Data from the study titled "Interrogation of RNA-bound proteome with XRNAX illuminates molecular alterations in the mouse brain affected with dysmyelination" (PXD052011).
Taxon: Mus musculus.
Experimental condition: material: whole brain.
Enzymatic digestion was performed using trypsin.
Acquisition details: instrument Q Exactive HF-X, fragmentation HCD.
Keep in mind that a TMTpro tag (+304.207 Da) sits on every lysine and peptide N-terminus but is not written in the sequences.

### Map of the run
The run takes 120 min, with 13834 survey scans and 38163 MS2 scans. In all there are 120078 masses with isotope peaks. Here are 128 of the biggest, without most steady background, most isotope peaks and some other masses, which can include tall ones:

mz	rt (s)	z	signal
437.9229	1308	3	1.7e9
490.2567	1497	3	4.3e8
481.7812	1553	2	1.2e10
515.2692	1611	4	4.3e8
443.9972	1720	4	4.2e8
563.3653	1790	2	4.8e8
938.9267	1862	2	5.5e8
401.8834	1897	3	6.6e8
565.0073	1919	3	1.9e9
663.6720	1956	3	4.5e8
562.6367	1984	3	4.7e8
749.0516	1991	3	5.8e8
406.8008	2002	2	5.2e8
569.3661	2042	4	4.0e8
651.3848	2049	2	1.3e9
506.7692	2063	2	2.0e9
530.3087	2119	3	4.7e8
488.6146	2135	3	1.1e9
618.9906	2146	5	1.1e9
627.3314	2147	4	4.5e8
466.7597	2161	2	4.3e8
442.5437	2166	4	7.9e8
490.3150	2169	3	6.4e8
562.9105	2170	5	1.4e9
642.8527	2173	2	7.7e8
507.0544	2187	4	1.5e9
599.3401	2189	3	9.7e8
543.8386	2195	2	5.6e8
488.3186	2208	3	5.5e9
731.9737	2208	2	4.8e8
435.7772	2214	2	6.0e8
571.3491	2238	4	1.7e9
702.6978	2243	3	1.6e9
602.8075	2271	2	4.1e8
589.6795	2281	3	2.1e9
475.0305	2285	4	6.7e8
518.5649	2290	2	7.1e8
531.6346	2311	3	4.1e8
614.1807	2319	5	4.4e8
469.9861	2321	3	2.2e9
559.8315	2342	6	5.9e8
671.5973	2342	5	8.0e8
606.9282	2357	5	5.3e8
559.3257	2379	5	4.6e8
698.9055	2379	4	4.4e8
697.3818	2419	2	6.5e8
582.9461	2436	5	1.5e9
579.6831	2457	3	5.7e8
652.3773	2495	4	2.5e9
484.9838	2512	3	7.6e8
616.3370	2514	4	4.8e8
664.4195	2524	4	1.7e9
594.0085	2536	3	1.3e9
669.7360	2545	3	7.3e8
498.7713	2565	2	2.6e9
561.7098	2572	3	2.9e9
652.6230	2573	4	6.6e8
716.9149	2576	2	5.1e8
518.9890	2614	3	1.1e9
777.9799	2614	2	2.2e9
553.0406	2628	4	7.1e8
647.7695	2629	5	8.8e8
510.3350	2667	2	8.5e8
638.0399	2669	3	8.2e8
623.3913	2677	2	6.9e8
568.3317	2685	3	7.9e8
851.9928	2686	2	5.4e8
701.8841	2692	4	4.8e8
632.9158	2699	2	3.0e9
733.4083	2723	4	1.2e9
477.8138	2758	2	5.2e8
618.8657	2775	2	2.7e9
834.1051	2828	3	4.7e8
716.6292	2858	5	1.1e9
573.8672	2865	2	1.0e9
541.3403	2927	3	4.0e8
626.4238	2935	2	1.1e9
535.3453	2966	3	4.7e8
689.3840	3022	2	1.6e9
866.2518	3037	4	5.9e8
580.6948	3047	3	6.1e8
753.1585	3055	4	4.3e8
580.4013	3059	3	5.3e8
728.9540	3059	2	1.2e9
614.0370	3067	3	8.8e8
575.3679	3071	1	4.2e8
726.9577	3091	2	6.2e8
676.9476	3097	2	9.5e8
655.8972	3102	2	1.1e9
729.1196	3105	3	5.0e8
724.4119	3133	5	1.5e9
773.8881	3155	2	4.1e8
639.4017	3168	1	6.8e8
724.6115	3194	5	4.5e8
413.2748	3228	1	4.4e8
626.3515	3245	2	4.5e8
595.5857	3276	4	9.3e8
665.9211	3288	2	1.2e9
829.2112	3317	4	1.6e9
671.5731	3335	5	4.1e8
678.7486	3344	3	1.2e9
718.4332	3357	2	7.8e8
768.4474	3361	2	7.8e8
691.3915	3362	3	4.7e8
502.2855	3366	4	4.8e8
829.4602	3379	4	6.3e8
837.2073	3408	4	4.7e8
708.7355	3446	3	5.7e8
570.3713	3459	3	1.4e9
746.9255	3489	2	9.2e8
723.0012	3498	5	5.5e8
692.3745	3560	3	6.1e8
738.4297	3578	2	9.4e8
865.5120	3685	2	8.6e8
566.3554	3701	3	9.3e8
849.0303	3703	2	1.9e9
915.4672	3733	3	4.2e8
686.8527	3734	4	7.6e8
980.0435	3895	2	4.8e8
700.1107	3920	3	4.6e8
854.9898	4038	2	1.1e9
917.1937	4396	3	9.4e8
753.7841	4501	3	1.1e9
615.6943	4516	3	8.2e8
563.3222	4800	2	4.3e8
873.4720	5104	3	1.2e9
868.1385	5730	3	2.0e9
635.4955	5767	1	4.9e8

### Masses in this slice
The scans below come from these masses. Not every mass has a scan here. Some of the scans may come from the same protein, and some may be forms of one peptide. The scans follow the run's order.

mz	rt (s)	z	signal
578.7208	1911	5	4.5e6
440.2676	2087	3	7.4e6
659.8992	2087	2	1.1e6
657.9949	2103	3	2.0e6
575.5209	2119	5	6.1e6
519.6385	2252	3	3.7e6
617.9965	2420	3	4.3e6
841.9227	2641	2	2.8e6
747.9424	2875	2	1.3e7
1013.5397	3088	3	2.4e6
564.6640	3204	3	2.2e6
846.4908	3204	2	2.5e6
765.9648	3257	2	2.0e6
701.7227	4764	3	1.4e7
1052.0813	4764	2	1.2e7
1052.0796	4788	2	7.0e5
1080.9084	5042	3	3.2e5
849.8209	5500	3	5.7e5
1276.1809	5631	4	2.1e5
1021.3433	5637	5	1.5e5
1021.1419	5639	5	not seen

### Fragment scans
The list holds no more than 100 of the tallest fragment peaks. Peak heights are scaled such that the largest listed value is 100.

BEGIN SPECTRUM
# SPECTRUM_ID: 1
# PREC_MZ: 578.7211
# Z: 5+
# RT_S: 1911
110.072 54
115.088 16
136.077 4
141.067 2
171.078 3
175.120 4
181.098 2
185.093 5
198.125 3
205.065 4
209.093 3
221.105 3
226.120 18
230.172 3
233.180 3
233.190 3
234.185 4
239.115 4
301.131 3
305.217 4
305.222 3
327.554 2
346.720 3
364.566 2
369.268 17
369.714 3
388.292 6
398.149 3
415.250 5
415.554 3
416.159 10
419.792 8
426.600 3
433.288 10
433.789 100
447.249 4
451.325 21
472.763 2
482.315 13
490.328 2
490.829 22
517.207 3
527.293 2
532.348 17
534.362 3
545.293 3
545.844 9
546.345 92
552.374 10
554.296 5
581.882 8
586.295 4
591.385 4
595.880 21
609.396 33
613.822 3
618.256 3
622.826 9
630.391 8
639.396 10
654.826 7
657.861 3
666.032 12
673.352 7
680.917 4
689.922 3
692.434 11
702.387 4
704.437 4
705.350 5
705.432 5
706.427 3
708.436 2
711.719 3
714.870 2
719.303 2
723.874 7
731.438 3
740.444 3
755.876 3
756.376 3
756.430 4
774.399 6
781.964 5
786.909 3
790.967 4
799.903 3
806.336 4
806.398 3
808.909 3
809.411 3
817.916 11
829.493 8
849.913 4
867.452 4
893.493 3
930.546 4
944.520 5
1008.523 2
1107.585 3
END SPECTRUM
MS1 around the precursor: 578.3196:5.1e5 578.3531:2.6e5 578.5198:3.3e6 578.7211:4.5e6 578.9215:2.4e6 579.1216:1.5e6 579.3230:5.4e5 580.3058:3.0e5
Peptide: KEPQVSTTTHYN[+0.9840]HM[+15.9949]GTK at M+1 [0.90]
From: Receptor-type tyrosine-protein phosphatase zeta (Ptprz1, B9EKR1)
Peak annotations:
110.07 → immonium H
136.08 → immonium Y
198.13 → internal PQ-28
205.07 → internal M[+15.9949]G
221.11 → internal TH-18
226.12 → internal PQ
239.12 → internal TH
301.13 → internal HY
305.22 → cleaved tag
369.27 → b(1)(2+)
369.71 → y(4)-18(2+)
415.25 → y(5)-64(2+)
416.16 → internal HYN[+0.9840]
433.79 → b(2)(2+)
447.25 → y(5)(2+)
451.33 → y(1)
482.32 → b(3)(2+)
517.21 → internal THYN[+0.9840]
534.36 → y(2)-18
546.35 → b(4)(2+)
552.37 → y(2)
554.30 → y(7)-64(2+)
586.30 → y(7)(2+)
591.39 → y(3)-18
595.88 → b(5)(2+)
609.40 → y(3)
622.83 → y(8)-64(2+)
630.39 → b(6)-18(2+)
639.40 → b(6)(2+)
654.83 → y(8)(2+)
666.03 → b(12)(3+)
673.35 → y(9)-64(2+)
680.92 → b(7)-18(2+)
689.92 → b(7)(2+)
692.43 → y(4)-64
705.35 → y(9)(2+)
711.72 → b(13)(3+)
723.87 → y(10)-64(2+)
731.44 → b(8)-18(2+)
740.44 → b(8)(2+)
755.88 → y(10)(2+)
756.38 → y(10)(2+) M+1
756.43 → y(4)
774.40 → y(11)-64(2+)
781.96 → b(9)-18(2+)
790.97 → b(9)(2+)
806.40 → y(11)(2+)
817.92 → y(12)-64(2+)
829.49 → y(5)-64
849.91 → y(12)(2+)
893.49 → y(5)
944.52 → y(6)-64
1008.52 → y(6)
1107.59 → y(7)-64

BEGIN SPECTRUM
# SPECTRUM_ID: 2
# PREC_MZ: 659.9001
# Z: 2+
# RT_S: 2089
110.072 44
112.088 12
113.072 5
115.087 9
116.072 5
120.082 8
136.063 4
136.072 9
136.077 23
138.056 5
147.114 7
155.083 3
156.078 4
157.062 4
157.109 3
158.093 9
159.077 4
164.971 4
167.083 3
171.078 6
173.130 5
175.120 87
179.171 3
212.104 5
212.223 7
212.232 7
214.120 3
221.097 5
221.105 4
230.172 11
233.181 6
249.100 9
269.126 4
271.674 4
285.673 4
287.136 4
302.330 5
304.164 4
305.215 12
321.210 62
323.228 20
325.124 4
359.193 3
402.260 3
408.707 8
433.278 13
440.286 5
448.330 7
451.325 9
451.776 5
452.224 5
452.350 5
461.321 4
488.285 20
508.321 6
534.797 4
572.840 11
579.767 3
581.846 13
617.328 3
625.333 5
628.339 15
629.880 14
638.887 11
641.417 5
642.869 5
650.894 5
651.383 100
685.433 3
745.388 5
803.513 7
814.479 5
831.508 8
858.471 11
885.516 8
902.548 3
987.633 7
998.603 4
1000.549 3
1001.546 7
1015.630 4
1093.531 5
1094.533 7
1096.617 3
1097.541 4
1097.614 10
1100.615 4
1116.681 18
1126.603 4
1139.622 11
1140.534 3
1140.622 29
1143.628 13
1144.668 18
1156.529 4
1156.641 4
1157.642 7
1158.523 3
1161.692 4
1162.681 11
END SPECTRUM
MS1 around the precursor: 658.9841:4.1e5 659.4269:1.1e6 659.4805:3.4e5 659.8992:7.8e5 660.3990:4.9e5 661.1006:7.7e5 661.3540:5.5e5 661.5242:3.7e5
Peptide: RLQEALER [0.99]
From: Caldesmon 1 (Cald1, E9QA15)
Peak annotations:
112.09 → immonium R-17
157.11 → y(1)-18
158.09 → y(1)-17
175.12 → y(1)
287.14 → y(2)-17
304.16 → y(2)
305.22 → cleaved tag
451.78 → b(5)(2+)
461.32 → b(1)
488.29 → y(4)
508.32 → b(6)(2+)
572.84 → b(7)(2+)
617.33 → y(5)
650.89 → p-18(2+)
651.38 → p-17(2+)
685.43 → b(3)-17
745.39 → y(6)
803.51 → a(4)
814.48 → b(4)-17
831.51 → b(4)
858.47 → y(7)
885.52 → b(5)-17
902.55 → b(5)
987.63 → a(6)
998.60 → b(6)-17
1015.63 → b(6)
1116.68 → a(7)
1144.67 → b(7)

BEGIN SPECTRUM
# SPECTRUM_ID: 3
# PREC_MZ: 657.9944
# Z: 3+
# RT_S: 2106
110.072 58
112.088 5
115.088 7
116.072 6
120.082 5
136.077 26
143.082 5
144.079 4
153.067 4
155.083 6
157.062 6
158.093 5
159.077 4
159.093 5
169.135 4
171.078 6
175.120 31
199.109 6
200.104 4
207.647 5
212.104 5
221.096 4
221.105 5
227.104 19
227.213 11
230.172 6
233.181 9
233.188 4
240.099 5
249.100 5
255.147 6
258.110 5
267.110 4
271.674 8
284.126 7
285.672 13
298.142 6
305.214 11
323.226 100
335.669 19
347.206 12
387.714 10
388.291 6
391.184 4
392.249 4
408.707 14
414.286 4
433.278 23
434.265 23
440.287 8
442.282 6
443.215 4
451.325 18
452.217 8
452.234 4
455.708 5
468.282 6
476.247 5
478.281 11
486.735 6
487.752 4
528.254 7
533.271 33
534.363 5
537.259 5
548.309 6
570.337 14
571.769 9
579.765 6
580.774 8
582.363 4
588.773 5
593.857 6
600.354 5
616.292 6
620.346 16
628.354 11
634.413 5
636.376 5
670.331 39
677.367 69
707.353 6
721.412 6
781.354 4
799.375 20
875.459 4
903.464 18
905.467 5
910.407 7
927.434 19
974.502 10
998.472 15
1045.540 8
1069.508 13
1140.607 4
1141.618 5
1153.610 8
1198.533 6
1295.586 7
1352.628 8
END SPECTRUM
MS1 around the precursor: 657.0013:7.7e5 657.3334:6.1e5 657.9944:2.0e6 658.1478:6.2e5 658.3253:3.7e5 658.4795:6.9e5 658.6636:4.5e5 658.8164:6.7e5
Peptide: EWGPEAAQEHGEATR [0.99]
From: non-specific serine/threonine protein kinase (Lmtk3, A0A3B2WCD2)
Peak annotations:
110.07 → immonium H
112.09 → immonium R-17
115.09 → internal AA-28
143.08 → internal AA
155.08 → internal GP
158.09 → y(1)-17
159.09 → immonium W
175.12 → y(1)
199.11 → internal PE-28
200.10 → internal AQ
227.10 → internal PE
240.10 → internal QE-18
249.10 → internal EH-18
258.11 → internal QE
267.11 → internal EH
284.13 → internal GPE
298.14 → internal PEA
305.21 → cleaved tag
335.67 → y(6)(2+)
347.21 → y(3)
391.18 → y(7)-18(2+)
434.27 → b(1)
455.71 → y(8)-17(2+)
476.25 → y(4)
533.27 → y(5)
620.35 → b(2)
670.33 → y(6)
677.37 → b(3)
799.38 → y(7)
875.46 → a(5)
903.46 → b(5)
910.41 → y(8)-17
927.43 → y(8)
974.50 → b(6)
998.47 → y(9)
1045.54 → b(7)
1069.51 → y(10)
1352.63 → y(13)

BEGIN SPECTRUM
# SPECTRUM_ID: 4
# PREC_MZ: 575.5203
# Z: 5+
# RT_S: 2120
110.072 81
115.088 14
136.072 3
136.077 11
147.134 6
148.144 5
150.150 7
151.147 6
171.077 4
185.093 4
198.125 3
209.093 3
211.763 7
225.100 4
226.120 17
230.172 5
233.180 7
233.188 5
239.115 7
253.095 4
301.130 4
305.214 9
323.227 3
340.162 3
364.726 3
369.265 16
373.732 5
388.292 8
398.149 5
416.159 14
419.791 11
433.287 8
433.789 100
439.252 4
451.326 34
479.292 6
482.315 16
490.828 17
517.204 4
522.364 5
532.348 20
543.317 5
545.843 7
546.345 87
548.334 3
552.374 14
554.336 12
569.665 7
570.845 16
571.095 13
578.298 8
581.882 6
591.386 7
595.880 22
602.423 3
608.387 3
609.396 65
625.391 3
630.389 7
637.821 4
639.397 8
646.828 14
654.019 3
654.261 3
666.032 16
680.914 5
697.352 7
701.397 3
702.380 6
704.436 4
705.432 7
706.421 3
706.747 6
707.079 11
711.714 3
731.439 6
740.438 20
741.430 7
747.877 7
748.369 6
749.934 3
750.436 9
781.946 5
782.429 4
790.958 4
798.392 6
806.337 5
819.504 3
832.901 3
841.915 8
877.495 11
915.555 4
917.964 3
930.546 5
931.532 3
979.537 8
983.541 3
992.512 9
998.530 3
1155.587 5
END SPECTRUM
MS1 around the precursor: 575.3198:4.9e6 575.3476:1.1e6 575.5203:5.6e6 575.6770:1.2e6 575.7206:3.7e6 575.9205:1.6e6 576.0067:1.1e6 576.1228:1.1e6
Peptide: KEPQVSTTTHYN[+0.9840]HMGTK at M+1 [0.90]
From: Receptor-type tyrosine-protein phosphatase zeta (Ptprz1, B9EKR1)
Peak annotations:
110.07 → immonium H
136.08 → immonium Y
198.13 → internal PQ-28
225.10 → internal N[+0.9840]H-28
226.12 → internal PQ
239.12 → internal TH
253.10 → internal N[+0.9840]H
301.13 → internal HY
340.16 → internal TTH
369.27 → b(1)(2+)
416.16 → internal HYN[+0.9840]
433.79 → b(2)(2+)
439.25 → y(5)(2+)
451.33 → y(1)
482.32 → b(3)(2+)
546.35 → b(4)(2+)
552.37 → y(2)
578.30 → y(7)(2+)
591.39 → y(3)-18
595.88 → b(5)(2+)
609.40 → y(3)
630.39 → b(6)-18(2+)
637.82 → y(8)-18(2+)
639.40 → b(6)(2+)
646.83 → y(8)(2+)
666.03 → b(12)(3+)
680.91 → b(7)-18(2+)
697.35 → y(9)(2+)
711.71 → b(13)(3+)
731.44 → b(8)-18(2+)
740.44 → y(4)
747.88 → y(10)(2+)
790.96 → b(9)(2+)
798.39 → y(11)(2+)
832.90 → y(12)-18(2+)
841.92 → y(12)(2+)
877.50 → y(5)
992.51 → y(6)
998.53 → b(12)(2+)
1155.59 → y(7)

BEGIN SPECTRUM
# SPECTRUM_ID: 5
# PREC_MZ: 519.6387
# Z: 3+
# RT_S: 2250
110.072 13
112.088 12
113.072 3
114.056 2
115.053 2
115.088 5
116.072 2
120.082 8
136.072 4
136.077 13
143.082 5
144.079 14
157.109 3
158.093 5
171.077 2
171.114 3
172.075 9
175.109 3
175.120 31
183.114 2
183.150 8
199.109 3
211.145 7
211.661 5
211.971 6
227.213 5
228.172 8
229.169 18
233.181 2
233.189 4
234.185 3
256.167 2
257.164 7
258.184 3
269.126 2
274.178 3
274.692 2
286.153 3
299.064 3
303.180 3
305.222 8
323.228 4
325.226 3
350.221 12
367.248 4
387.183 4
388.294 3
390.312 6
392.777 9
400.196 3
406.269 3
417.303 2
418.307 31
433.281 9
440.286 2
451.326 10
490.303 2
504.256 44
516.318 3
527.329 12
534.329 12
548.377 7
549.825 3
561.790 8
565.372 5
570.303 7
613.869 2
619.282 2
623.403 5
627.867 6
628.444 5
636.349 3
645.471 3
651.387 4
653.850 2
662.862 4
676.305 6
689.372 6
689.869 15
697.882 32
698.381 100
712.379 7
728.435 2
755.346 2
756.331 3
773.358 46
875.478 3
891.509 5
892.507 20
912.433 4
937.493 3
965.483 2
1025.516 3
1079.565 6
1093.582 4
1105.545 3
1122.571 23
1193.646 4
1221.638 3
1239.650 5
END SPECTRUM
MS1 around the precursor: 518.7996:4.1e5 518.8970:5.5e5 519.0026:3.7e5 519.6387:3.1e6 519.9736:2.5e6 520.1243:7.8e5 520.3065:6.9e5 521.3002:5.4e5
Peptide: LPLRPGDSNQR [0.99]
From: non-specific serine/threonine protein kinase (Lmtk3, A0A3B2WCD2)
Peak annotations:
112.09 → immonium R-17
157.11 → y(1)-18
158.09 → y(1)-17
175.12 → y(1)
286.15 → y(2)-17
303.18 → y(2)
367.25 → internal PLR
387.18 → y(7)(2+)
392.78 → b(4)(2+)
400.20 → y(3)-17
504.26 → y(4)
527.33 → b(7)(2+)
561.79 → y(10)-17(2+)
570.30 → y(10)(2+)
619.28 → y(5)
627.87 → b(9)(2+)
628.44 → b(3)
636.35 → internal PLRPGD
676.31 → y(6)
755.35 → y(7)-18
756.33 → y(7)-17
773.36 → y(7)
912.43 → y(8)-17
1025.52 → y(9)-17
1122.57 → y(10)-17

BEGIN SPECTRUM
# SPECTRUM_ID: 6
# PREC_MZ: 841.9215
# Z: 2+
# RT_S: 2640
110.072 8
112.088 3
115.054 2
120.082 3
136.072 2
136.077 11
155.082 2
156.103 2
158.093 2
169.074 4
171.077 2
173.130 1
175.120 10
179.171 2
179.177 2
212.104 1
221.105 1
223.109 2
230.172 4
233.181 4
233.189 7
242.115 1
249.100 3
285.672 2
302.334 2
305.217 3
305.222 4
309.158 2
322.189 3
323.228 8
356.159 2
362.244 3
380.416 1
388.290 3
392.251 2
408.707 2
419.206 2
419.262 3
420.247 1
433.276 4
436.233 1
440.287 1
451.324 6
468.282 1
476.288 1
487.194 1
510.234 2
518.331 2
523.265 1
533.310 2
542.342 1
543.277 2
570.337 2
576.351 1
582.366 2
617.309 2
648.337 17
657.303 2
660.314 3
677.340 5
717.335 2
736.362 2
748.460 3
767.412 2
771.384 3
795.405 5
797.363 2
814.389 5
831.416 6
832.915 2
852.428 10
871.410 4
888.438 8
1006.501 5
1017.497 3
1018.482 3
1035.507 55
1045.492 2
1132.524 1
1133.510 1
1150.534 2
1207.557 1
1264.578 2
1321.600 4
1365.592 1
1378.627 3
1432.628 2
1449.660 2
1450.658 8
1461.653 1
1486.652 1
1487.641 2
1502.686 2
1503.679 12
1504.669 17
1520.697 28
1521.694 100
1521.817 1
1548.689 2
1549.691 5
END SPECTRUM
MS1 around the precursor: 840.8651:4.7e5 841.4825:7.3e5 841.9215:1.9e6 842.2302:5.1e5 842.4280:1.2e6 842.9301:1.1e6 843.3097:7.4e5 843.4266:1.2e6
Peptide: GGGGN[+0.9840]FGPGPGSNFR [0.99]
From: Heterogeneous nuclear ribonucleoproteins A2/B1 (Hnrnpa2b1, O88569)
Peak annotations:
112.09 → immonium R-17
120.08 → immonium F
158.09 → y(1)-17
175.12 → y(1)
212.10 → internal GPG
242.12 → internal PGS
305.22 → cleaved tag
309.16 → internal GPGP
322.19 → y(2)
356.16 → internal PGSN
419.21 → y(3)-17
419.26 → b(2)
436.23 → y(3)
510.23 → internal PGPGSN
523.27 → y(4)
648.34 → b(5)
660.31 → y(6)-17
677.34 → y(6)
717.34 → y(7)-17
795.41 → b(6)
814.39 → y(8)-17
831.42 → y(8)
832.92 → p-18(2+)
852.43 → b(7)
871.41 → y(9)-17
888.44 → y(9)
1006.50 → b(9)
1017.50 → y(10)-18
1018.48 → y(10)-17
1035.51 → y(10)
1132.52 → y(11)-18
1133.51 → y(11)-17
1150.53 → y(11)
1207.56 → y(12)
1264.58 → y(13)
1321.60 → y(14)

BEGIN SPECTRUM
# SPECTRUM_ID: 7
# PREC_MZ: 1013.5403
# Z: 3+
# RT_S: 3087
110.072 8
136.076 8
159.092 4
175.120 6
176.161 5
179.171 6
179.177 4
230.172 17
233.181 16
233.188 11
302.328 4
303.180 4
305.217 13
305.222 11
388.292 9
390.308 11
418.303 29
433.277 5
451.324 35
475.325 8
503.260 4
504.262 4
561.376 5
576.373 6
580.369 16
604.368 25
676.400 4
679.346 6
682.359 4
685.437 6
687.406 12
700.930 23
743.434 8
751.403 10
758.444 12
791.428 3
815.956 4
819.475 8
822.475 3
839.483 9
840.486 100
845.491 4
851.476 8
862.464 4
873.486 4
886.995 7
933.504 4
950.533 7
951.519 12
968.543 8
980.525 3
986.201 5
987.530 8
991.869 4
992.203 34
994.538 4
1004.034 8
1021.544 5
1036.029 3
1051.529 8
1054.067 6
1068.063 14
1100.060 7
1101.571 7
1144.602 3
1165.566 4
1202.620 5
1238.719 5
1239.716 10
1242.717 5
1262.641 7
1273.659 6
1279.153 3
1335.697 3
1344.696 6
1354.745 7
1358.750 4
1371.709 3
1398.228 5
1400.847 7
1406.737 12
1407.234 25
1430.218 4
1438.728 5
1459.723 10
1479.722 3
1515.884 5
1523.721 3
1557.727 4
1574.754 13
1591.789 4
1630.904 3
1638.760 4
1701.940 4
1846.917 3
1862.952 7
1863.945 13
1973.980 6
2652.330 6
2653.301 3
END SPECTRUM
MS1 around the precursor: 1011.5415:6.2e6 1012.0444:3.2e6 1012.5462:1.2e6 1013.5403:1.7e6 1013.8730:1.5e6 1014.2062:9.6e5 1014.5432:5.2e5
Peptide: LGEM[+15.9949]WNNTAADDKQPYEK [0.99]
From: High mobility group protein B1 (Hmgb1, P63158)
Peak annotations:
136.08 → immonium Y
159.09 → immonium W
305.22 → cleaved tag
390.31 → a(1)
418.30 → b(1)
451.32 → y(1)
475.33 → b(2)
561.38 → internal KQ
576.37 → a(3)
580.37 → y(2)
604.37 → b(3)
676.40 → internal DKQ
687.41 → b(4)-64
700.93 → y(6)(2+)
743.43 → y(3)
751.40 → b(4)
758.44 → y(7)(2+)
791.43 → internal DDKQ
815.96 → y(8)(2+)
822.48 → y(4)-18
840.49 → y(4)
851.48 → y(9)(2+)
873.49 → b(5)-64
887.00 → y(10)(2+)
950.53 → y(5)-18
951.52 → y(5)-17
968.54 → y(5)
987.53 → b(6)-64
992.20 → p-64(3+)
994.54 → y(12)(2+)
1036.03 → b(13)(2+)
1051.53 → b(6)
1100.06 → b(14)(2+)
1101.57 → b(7)-64
1144.60 → y(14)(2+)
1165.57 → b(7)
1202.62 → b(8)-64
1273.66 → b(9)-64
1344.70 → b(10)-64
1400.85 → y(6)
1459.72 → b(11)-64
1515.88 → y(7)
1523.72 → b(11)
1574.75 → b(12)-64
1630.90 → y(8)
1638.76 → b(12)
1701.94 → y(9)

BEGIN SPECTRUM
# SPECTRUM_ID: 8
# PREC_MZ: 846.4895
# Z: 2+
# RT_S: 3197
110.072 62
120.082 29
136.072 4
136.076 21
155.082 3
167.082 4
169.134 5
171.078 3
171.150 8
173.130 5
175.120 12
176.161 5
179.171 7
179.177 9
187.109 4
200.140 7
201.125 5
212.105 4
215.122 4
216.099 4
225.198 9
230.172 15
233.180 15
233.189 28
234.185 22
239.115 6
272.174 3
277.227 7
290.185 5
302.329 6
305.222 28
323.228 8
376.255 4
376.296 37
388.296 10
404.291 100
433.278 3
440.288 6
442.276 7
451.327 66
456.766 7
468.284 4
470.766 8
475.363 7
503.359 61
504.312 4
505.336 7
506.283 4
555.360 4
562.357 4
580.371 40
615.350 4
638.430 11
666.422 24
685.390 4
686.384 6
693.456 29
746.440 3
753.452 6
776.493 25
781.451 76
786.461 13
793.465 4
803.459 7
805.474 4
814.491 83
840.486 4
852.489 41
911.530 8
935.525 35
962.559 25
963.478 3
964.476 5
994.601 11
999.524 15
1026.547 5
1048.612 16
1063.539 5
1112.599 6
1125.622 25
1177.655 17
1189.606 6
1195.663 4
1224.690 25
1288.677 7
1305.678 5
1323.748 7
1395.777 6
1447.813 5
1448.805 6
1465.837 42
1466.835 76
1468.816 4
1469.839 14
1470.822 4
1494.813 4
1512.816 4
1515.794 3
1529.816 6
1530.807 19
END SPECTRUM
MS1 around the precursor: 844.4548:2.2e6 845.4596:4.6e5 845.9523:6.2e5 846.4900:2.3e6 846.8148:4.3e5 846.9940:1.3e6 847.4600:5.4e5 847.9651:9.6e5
Peptide: VVYDAM[+15.9949]IEK [0.99]
From: Receptor-type tyrosine-protein phosphatase zeta (Ptprz1, B9EKR1)
Peak annotations:
136.08 → immonium Y
376.30 → a(1)
404.29 → b(1)
451.33 → y(1)
475.36 → a(2)
503.36 → b(2)
562.36 → y(2)-18
580.37 → y(2)
638.43 → a(3)
666.42 → b(3)
693.46 → y(3)
753.45 → a(4)
776.49 → y(4)-64
781.45 → b(4)
814.49 → p-64(2+)
840.49 → y(4)
852.49 → b(5)
911.53 → y(5)
935.53 → b(6)-64
962.56 → y(6)-64
999.52 → b(6)
1026.55 → y(6)
1048.61 → b(7)-64
1112.60 → b(7)
1125.62 → y(7)-64
1177.66 → b(8)-64
1189.61 → y(7)
1224.69 → y(8)-64
1288.68 → y(8)

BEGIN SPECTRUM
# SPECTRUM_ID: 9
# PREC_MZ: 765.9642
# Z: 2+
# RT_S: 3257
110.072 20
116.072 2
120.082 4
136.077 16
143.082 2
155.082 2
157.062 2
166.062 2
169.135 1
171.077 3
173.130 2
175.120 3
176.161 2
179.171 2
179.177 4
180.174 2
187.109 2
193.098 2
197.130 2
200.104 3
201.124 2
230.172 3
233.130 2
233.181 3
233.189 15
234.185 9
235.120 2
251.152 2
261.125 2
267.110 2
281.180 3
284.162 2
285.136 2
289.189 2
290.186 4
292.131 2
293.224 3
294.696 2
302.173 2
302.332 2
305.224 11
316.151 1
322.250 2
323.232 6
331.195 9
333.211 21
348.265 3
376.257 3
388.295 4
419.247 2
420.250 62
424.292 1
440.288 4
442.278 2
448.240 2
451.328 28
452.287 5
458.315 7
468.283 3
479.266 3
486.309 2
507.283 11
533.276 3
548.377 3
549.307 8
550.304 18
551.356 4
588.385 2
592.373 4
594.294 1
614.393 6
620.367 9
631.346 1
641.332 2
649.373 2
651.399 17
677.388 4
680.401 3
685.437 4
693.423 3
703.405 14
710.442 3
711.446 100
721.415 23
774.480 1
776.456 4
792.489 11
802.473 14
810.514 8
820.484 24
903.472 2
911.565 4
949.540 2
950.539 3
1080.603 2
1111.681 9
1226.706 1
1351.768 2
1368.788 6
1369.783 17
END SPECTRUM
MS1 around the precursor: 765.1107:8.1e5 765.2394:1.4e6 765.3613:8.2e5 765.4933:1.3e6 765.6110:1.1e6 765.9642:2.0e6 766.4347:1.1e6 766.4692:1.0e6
Peptide: N[+0.9840]SITVPYK [0.99]
From: Transcriptional activator protein Pur-alpha (Pura, P42669)
Peak annotations:
136.08 → immonium Y
169.14 → internal VP-28
173.13 → internal SI-28
197.13 → internal VP
201.12 → internal SI
233.13 → internal PY-28
261.13 → internal PY
284.16 → internal SIT-18
302.17 → internal SIT
420.25 → b(1)
451.33 → y(1)
507.28 → b(2)
592.37 → a(3)
614.39 → y(2)
620.37 → b(3)
693.42 → a(4)
703.41 → b(4)-18
711.45 → y(3)
721.42 → b(4)
792.49 → a(5)
802.47 → b(5)-18
810.51 → y(4)
820.48 → b(5)
911.57 → y(5)
1080.60 → b(7)
1111.68 → y(7)

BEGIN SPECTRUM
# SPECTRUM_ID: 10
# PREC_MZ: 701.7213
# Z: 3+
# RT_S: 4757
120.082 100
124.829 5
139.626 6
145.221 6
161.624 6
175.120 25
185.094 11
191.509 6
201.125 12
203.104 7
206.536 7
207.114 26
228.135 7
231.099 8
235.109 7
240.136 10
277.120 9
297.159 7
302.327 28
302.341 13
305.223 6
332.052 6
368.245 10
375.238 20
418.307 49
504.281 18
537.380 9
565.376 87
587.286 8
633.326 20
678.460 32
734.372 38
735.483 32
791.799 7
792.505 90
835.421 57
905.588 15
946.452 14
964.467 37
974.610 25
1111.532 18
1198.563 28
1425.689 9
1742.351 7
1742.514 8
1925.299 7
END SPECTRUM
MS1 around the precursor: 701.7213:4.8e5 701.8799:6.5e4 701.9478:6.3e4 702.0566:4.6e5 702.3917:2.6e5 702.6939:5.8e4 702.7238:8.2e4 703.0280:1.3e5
Peptide: LFIGGLSFETTEESLR [0.99]
From: Heterogeneous nuclear ribonucleoproteins A2/B1 (Hnrnpa2b1, O88569)
Peak annotations:
120.08 → immonium F
175.12 → y(1)
185.09 → internal TT-18
201.13 → internal LS
203.10 → internal TT
207.11 → internal SF-28
228.14 → internal IGG
231.10 → internal ET
235.11 → internal SF
277.12 → internal FE
375.24 → y(3)
418.31 → b(1)
504.28 → y(4)
537.38 → a(2)
565.38 → b(2)
633.33 → y(5)
678.46 → b(3)
734.37 → y(6)
735.48 → b(4)
792.51 → b(5)
835.42 → y(7)
905.59 → b(6)
946.45 → y(8)-18
964.47 → y(8)
974.61 → b(7)-18
1111.53 → y(9)
1198.56 → y(10)
1425.69 → y(13)

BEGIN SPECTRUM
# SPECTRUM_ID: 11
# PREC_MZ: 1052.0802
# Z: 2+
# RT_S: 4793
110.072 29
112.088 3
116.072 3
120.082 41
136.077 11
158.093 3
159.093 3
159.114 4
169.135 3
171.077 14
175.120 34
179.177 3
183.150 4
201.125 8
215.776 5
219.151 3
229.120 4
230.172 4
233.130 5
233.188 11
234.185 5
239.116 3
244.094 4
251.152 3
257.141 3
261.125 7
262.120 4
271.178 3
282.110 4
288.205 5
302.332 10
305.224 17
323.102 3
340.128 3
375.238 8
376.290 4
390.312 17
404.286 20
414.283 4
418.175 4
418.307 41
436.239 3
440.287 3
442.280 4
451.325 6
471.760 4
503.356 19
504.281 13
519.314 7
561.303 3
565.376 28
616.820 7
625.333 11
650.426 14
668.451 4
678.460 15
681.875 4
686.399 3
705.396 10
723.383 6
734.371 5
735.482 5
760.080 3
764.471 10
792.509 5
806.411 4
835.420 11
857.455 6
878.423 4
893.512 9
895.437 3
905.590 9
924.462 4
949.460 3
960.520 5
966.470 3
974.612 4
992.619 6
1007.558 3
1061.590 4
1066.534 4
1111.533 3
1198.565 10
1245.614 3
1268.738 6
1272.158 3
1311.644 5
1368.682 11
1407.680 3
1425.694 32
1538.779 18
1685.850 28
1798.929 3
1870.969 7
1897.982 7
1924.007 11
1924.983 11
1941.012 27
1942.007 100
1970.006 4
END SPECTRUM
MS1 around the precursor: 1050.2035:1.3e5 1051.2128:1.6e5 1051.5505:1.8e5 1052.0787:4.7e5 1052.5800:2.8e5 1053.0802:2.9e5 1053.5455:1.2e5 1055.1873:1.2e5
The same neutral mass as scan 10, in a different charge state. Shared peaks include that scan's y(1), y(3), y(4), y(6), y(7), y(9), y(10) and y(13).
Peptide: LFIGGLSFETTEESLR [0.99]
From: Heterogeneous nuclear ribonucleoproteins A2/B1 (Hnrnpa2b1, O88569)
Peak annotations:
112.09 → immonium R-17
120.08 → immonium F
158.09 → y(1)-17
175.12 → y(1)
271.18 → y(2)-17
288.21 → y(2)
375.24 → y(3)
390.31 → a(1)
418.31 → b(1)
504.28 → y(4)
565.38 → b(2)
678.46 → b(3)
734.37 → y(6)
735.48 → b(4)
792.51 → b(5)
835.42 → y(7)
905.59 → b(6)
974.61 → b(7)-18
992.62 → b(7)
1111.53 → y(9)
1198.57 → y(10)
1268.74 → b(9)
1311.64 → y(11)
1368.68 → y(12)
1407.68 → y(13)-18
1425.69 → y(13)
1538.78 → y(14)
1685.85 → y(15)

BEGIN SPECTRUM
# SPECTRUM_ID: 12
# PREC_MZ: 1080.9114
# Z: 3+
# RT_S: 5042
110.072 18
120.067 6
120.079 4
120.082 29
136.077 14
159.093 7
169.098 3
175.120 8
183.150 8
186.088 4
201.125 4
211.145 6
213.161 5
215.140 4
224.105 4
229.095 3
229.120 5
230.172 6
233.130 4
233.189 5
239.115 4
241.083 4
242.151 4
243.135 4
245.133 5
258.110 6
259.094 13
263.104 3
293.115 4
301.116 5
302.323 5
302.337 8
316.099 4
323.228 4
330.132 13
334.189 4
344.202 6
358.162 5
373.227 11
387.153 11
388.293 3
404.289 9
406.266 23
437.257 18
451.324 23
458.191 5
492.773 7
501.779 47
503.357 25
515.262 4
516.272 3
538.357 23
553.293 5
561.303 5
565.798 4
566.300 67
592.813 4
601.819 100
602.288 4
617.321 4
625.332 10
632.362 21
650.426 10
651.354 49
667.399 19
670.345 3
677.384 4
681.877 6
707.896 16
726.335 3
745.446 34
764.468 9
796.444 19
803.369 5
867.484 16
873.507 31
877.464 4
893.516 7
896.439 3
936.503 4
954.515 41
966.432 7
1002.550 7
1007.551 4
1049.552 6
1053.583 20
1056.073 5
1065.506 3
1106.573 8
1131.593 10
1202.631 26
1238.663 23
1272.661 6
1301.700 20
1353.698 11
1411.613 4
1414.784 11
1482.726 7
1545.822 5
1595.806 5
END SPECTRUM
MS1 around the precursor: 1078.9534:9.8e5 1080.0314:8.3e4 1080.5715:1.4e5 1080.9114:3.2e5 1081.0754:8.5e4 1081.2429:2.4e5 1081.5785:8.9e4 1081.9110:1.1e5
Peptide: TPEIQEEAVLMVLEN[+0.9840]GQVSAEESK at M+1 [0.90]
From: Caldesmon 1 (Cald1, E9QA15)
Peak annotations:
301.12 → internal N[+0.9840]GQ
330.13 → internal EEA
344.20 → internal VLM
358.16 → internal LEN[+0.9840]
387.15 → internal QEE
406.27 → b(1)
451.32 → y(1)
458.19 → internal QEEA
538.36 → y(2)
632.36 → b(3)
667.40 → y(3)
726.34 → internal PEIQEE
745.45 → b(4)
796.44 → y(4)
867.48 → y(5)
873.51 → b(5)
936.50 → y(6)-18
954.52 → y(6)
1002.55 → b(6)
1053.58 → y(7)
1131.59 → b(7)
1202.63 → b(8)
1238.66 → y(9)
1301.70 → b(9)
1353.70 → y(10)
1414.78 → b(10)
1482.73 → y(11)
1545.82 → b(11)

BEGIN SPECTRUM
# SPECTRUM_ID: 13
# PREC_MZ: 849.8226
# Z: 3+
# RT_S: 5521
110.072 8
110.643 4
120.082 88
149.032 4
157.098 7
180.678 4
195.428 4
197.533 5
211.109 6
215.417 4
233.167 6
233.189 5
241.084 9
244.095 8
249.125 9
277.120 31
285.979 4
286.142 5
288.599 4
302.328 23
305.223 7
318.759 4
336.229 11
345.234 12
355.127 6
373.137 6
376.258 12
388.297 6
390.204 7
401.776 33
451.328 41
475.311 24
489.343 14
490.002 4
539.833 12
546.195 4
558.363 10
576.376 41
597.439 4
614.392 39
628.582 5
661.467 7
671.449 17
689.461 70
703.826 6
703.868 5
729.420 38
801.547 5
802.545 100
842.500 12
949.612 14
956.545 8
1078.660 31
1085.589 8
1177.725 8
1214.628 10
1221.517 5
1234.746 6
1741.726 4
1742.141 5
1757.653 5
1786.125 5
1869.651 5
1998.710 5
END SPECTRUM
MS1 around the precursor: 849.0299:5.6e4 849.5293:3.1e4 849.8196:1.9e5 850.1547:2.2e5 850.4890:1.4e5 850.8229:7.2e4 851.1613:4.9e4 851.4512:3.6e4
Peptide: ALSILFEVGVEENLDYK [0.99]
From: Receptor-type tyrosine-protein phosphatase zeta (Ptprz1, B9EKR1)
Peak annotations:
120.08 → immonium F
157.10 → internal VG
244.10 → internal EN
249.13 → internal FE-28
277.12 → internal FE
286.14 → internal EVG
355.13 → internal EEN-18
373.14 → internal EEN
376.26 → b(1)
390.20 → internal LFE
451.33 → y(1)
489.34 → b(2)
558.36 → b(3)-18
576.38 → b(3)
614.39 → y(2)
661.47 → a(4)
671.45 → b(4)-18
689.46 → b(4)
729.42 → y(3)
802.55 → b(5)
842.50 → y(4)
949.61 → b(6)
956.55 → y(5)
1078.66 → b(7)
1085.59 → y(6)
1177.73 → b(8)
1214.63 → y(7)
1234.75 → b(9)

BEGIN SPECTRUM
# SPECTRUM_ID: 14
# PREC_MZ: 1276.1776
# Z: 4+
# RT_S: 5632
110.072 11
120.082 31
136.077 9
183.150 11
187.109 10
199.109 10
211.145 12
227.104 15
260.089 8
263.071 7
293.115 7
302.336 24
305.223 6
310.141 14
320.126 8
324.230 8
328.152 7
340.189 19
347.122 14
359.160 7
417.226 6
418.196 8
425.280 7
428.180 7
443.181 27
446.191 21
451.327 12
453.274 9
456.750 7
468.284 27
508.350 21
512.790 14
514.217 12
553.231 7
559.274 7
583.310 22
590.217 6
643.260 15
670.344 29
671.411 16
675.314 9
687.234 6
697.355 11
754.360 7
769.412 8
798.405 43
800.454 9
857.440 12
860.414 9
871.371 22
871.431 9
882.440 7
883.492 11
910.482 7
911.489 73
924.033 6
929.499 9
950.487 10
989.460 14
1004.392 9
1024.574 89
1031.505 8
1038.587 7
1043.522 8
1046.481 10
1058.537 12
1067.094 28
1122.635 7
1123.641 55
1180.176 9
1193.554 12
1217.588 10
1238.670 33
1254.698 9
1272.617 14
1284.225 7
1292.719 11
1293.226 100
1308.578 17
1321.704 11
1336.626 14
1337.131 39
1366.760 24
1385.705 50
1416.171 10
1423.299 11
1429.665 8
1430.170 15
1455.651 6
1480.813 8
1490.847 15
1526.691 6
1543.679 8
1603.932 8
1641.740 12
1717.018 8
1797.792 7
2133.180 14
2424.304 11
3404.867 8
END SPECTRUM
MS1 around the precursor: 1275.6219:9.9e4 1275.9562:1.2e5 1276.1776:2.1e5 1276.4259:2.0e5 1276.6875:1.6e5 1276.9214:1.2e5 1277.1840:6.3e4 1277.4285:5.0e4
Peptide: YSDQLIVDM[+15.9949]PTEDAELDLFPELIGTEEIIKEEEYGK at M+1 [0.98]
From: Receptor-type tyrosine-protein phosphatase zeta (Ptprz1, B9EKR1)
Peak annotations:
120.08 → immonium F
136.08 → immonium Y
199.11 → internal PT
227.10 → internal PE
263.07 → internal DM[+15.9949]
293.12 → internal EY
310.14 → internal PTE-18
328.15 → internal PTE
340.19 → internal PEL
443.18 → internal PTED
451.33 → y(1)
453.27 → internal PELI
468.28 → b(1)
508.35 → y(2)
514.22 → internal PTEDA
643.26 → internal PTEDAE
670.34 → b(3)
671.41 → y(3)
798.41 → b(4)
800.45 → y(4)
883.49 → a(5)
911.49 → b(5)
929.50 → y(5)
1024.57 → b(6)
1038.59 → y(12)(2+)
1058.54 → y(6)
1067.09 → y(13)(2+)
1123.64 → b(7)
1180.18 → y(15)(2+)
1238.67 → b(8)
1284.23 → y(17)-18(2+)
1293.23 → y(17)(2+)
1321.70 → b(9)-64
1366.76 → y(18)(2+)
1385.71 → b(9)
1423.30 → y(19)(2+)
1480.81 → y(20)(2+)
1490.85 → y(7)
1603.93 → y(8)
1717.02 → y(9)
2133.18 → y(13)

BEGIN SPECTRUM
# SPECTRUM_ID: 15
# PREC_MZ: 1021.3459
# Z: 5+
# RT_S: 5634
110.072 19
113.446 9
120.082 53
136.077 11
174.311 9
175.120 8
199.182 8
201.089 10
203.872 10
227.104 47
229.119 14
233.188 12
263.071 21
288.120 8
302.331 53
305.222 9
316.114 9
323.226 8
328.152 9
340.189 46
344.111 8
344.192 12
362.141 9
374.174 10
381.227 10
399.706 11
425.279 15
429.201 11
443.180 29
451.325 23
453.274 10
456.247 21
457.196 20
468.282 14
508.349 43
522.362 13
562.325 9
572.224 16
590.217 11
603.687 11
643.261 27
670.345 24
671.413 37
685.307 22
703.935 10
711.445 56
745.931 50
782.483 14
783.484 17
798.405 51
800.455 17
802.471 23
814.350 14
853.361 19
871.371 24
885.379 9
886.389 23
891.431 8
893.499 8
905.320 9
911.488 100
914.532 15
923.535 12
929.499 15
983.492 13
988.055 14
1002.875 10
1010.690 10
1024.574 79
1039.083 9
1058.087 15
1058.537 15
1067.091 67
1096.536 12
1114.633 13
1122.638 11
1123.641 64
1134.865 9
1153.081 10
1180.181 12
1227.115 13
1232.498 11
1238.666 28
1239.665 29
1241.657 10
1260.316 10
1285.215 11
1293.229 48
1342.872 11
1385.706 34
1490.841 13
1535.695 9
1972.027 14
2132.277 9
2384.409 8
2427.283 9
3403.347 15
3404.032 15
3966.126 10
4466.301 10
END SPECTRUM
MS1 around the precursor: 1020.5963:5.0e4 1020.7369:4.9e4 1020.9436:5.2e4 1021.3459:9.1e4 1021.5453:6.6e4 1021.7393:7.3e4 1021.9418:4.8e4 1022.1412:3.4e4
Peptide: YSDQLIVDM[+15.9949]PTEDAELDLFPELIGTEEIIKEEEYGK at M+2 [0.98]
From: Receptor-type tyrosine-protein phosphatase zeta (Ptprz1, B9EKR1)
Peak annotations:
120.08 → immonium F
136.08 → immonium Y
201.09 → internal AE
227.10 → internal PE
229.12 → internal LD
263.07 → internal DM[+15.9949]
288.12 → internal GTE
328.15 → internal PTE
340.19 → internal PEL
362.14 → internal VDM[+15.9949]
374.17 → internal FPE
429.20 → internal DAEL
443.18 → internal PTED
451.33 → y(1)
453.27 → internal PELI
456.25 → y(5)-18(2+)
468.28 → b(1)
508.35 → y(2)
643.26 → internal PTEDAE
670.35 → b(3)
671.41 → y(3)
745.93 → y(7)(2+)
798.41 → b(4)
800.46 → y(4)
802.47 → y(8)(2+)
911.49 → b(5)
914.53 → y(10)-18(2+)
923.54 → y(10)(2+)
929.50 → y(5)
988.06 → y(11)(2+)
1024.57 → b(6)
1058.09 → y(13)-18(2+)
1058.54 → y(6)
1067.09 → y(13)(2+)
1114.63 → y(14)-18(2+)
1123.64 → b(7)
1180.18 → y(15)(2+)
1238.67 → b(8)
1239.67 → b(8) M+1
1293.23 → y(17)(2+)
1385.71 → b(9)
1490.84 → y(7)

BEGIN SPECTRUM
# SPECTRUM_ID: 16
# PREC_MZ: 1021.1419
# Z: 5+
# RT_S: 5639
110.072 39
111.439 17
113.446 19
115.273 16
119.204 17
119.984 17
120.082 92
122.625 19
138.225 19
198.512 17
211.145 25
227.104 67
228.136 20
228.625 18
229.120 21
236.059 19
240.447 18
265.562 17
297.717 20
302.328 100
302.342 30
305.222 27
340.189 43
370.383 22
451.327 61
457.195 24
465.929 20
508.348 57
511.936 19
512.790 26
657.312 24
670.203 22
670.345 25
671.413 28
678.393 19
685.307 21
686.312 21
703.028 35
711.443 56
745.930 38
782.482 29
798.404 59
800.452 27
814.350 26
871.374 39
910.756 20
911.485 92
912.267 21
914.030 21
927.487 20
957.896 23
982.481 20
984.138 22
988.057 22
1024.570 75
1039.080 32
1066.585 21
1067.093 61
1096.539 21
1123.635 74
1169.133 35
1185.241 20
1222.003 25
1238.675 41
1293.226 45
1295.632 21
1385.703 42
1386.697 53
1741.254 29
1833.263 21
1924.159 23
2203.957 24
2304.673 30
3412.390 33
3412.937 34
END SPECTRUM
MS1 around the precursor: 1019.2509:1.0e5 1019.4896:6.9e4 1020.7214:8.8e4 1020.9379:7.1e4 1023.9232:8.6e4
Peptide: YSDQLIVDM[+15.9949]PTEDAELDLFPELIGTEEIIKEEEYGK at M+1 [0.90]
From: Receptor-type tyrosine-protein phosphatase zeta (Ptprz1, B9EKR1)
Peak annotations:
120.08 → immonium F
340.19 → internal PEL
451.33 → y(1)
508.35 → y(2)
670.35 → b(3)
671.41 → y(3)
745.93 → y(7)(2+)
798.40 → b(4)
800.45 → y(4)
911.49 → b(5)
927.49 → y(35)(5+)
988.06 → y(11)(2+)
1024.57 → b(6)
1067.09 → y(13)(2+)
1123.64 → b(7)
1238.68 → b(8)
1293.23 → y(17)(2+)
1385.70 → b(9)
1386.70 → b(9) M+1

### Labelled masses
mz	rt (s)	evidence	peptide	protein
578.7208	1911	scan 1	KEPQVSTTTHYN[+0.9840]HM[+15.9949]GTK at M+1	Ptprz1
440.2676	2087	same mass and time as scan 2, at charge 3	RLQEALER	Cald1
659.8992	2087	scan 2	RLQEALER	Cald1
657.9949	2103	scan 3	EWGPEAAQEHGEATR	Lmtk3
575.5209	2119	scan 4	KEPQVSTTTHYN[+0.9840]HMGTK at M+1	Ptprz1
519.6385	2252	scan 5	LPLRPGDSNQR	Lmtk3
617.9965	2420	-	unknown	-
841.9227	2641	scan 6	GGGGN[+0.9840]FGPGPGSNFR	Hnrnpa2b1
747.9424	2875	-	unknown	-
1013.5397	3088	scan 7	LGEM[+15.9949]WNNTAADDKQPYEK	Hmgb1
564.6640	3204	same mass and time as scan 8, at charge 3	VVYDAM[+15.9949]IEK	Ptprz1
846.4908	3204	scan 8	VVYDAM[+15.9949]IEK	Ptprz1
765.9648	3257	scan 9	N[+0.9840]SITVPYK	Pura
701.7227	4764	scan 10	LFIGGLSFETTEESLR	Hnrnpa2b1
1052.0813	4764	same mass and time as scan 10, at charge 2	LFIGGLSFETTEESLR	Hnrnpa2b1
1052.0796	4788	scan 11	LFIGGLSFETTEESLR	Hnrnpa2b1
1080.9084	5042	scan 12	TPEIQEEAVLMVLEN[+0.9840]GQVSAEESK at M+1	Cald1
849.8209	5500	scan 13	ALSILFEVGVEENLDYK	Ptprz1
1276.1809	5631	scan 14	YSDQLIVDM[+15.9949]PTEDAELDLFPELIGTEEIIKEEEYGK at M+1	Ptprz1
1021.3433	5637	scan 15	YSDQLIVDM[+15.9949]PTEDAELDLFPELIGTEEIIKEEEYGK at M+2	Ptprz1
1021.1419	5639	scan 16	YSDQLIVDM[+15.9949]PTEDAELDLFPELIGTEEIIKEEEYGK at M+1	Ptprz1

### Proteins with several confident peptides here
- Scans 1, 4, 8, 13, 14, 15 and 16: 4 peptides of Receptor-type tyrosine-protein phosphatase zeta (Ptprz1, B9EKR1). These scans cover residues 178-194, 337-345, 400-435 and 457-473 of its 2312 residues.
- Scans 2 and 12: 2 peptides of Caldesmon 1 (Cald1, E9QA15). These scans cover residues 110-117 and 214-237 of its 768 residues.
- Scans 3 and 5: 2 peptides of non-specific serine/threonine protein kinase (Lmtk3, A0A3B2WCD2). These scans cover residues 931-945 and 1268-1278 of its 1446 residues.
- Scans 6, 10 and 11: 2 peptides of Heterogeneous nuclear ribonucleoproteins A2/B1 (Hnrnpa2b1, O88569). These scans cover residues 23-38 and 214-228 of its 353 residues.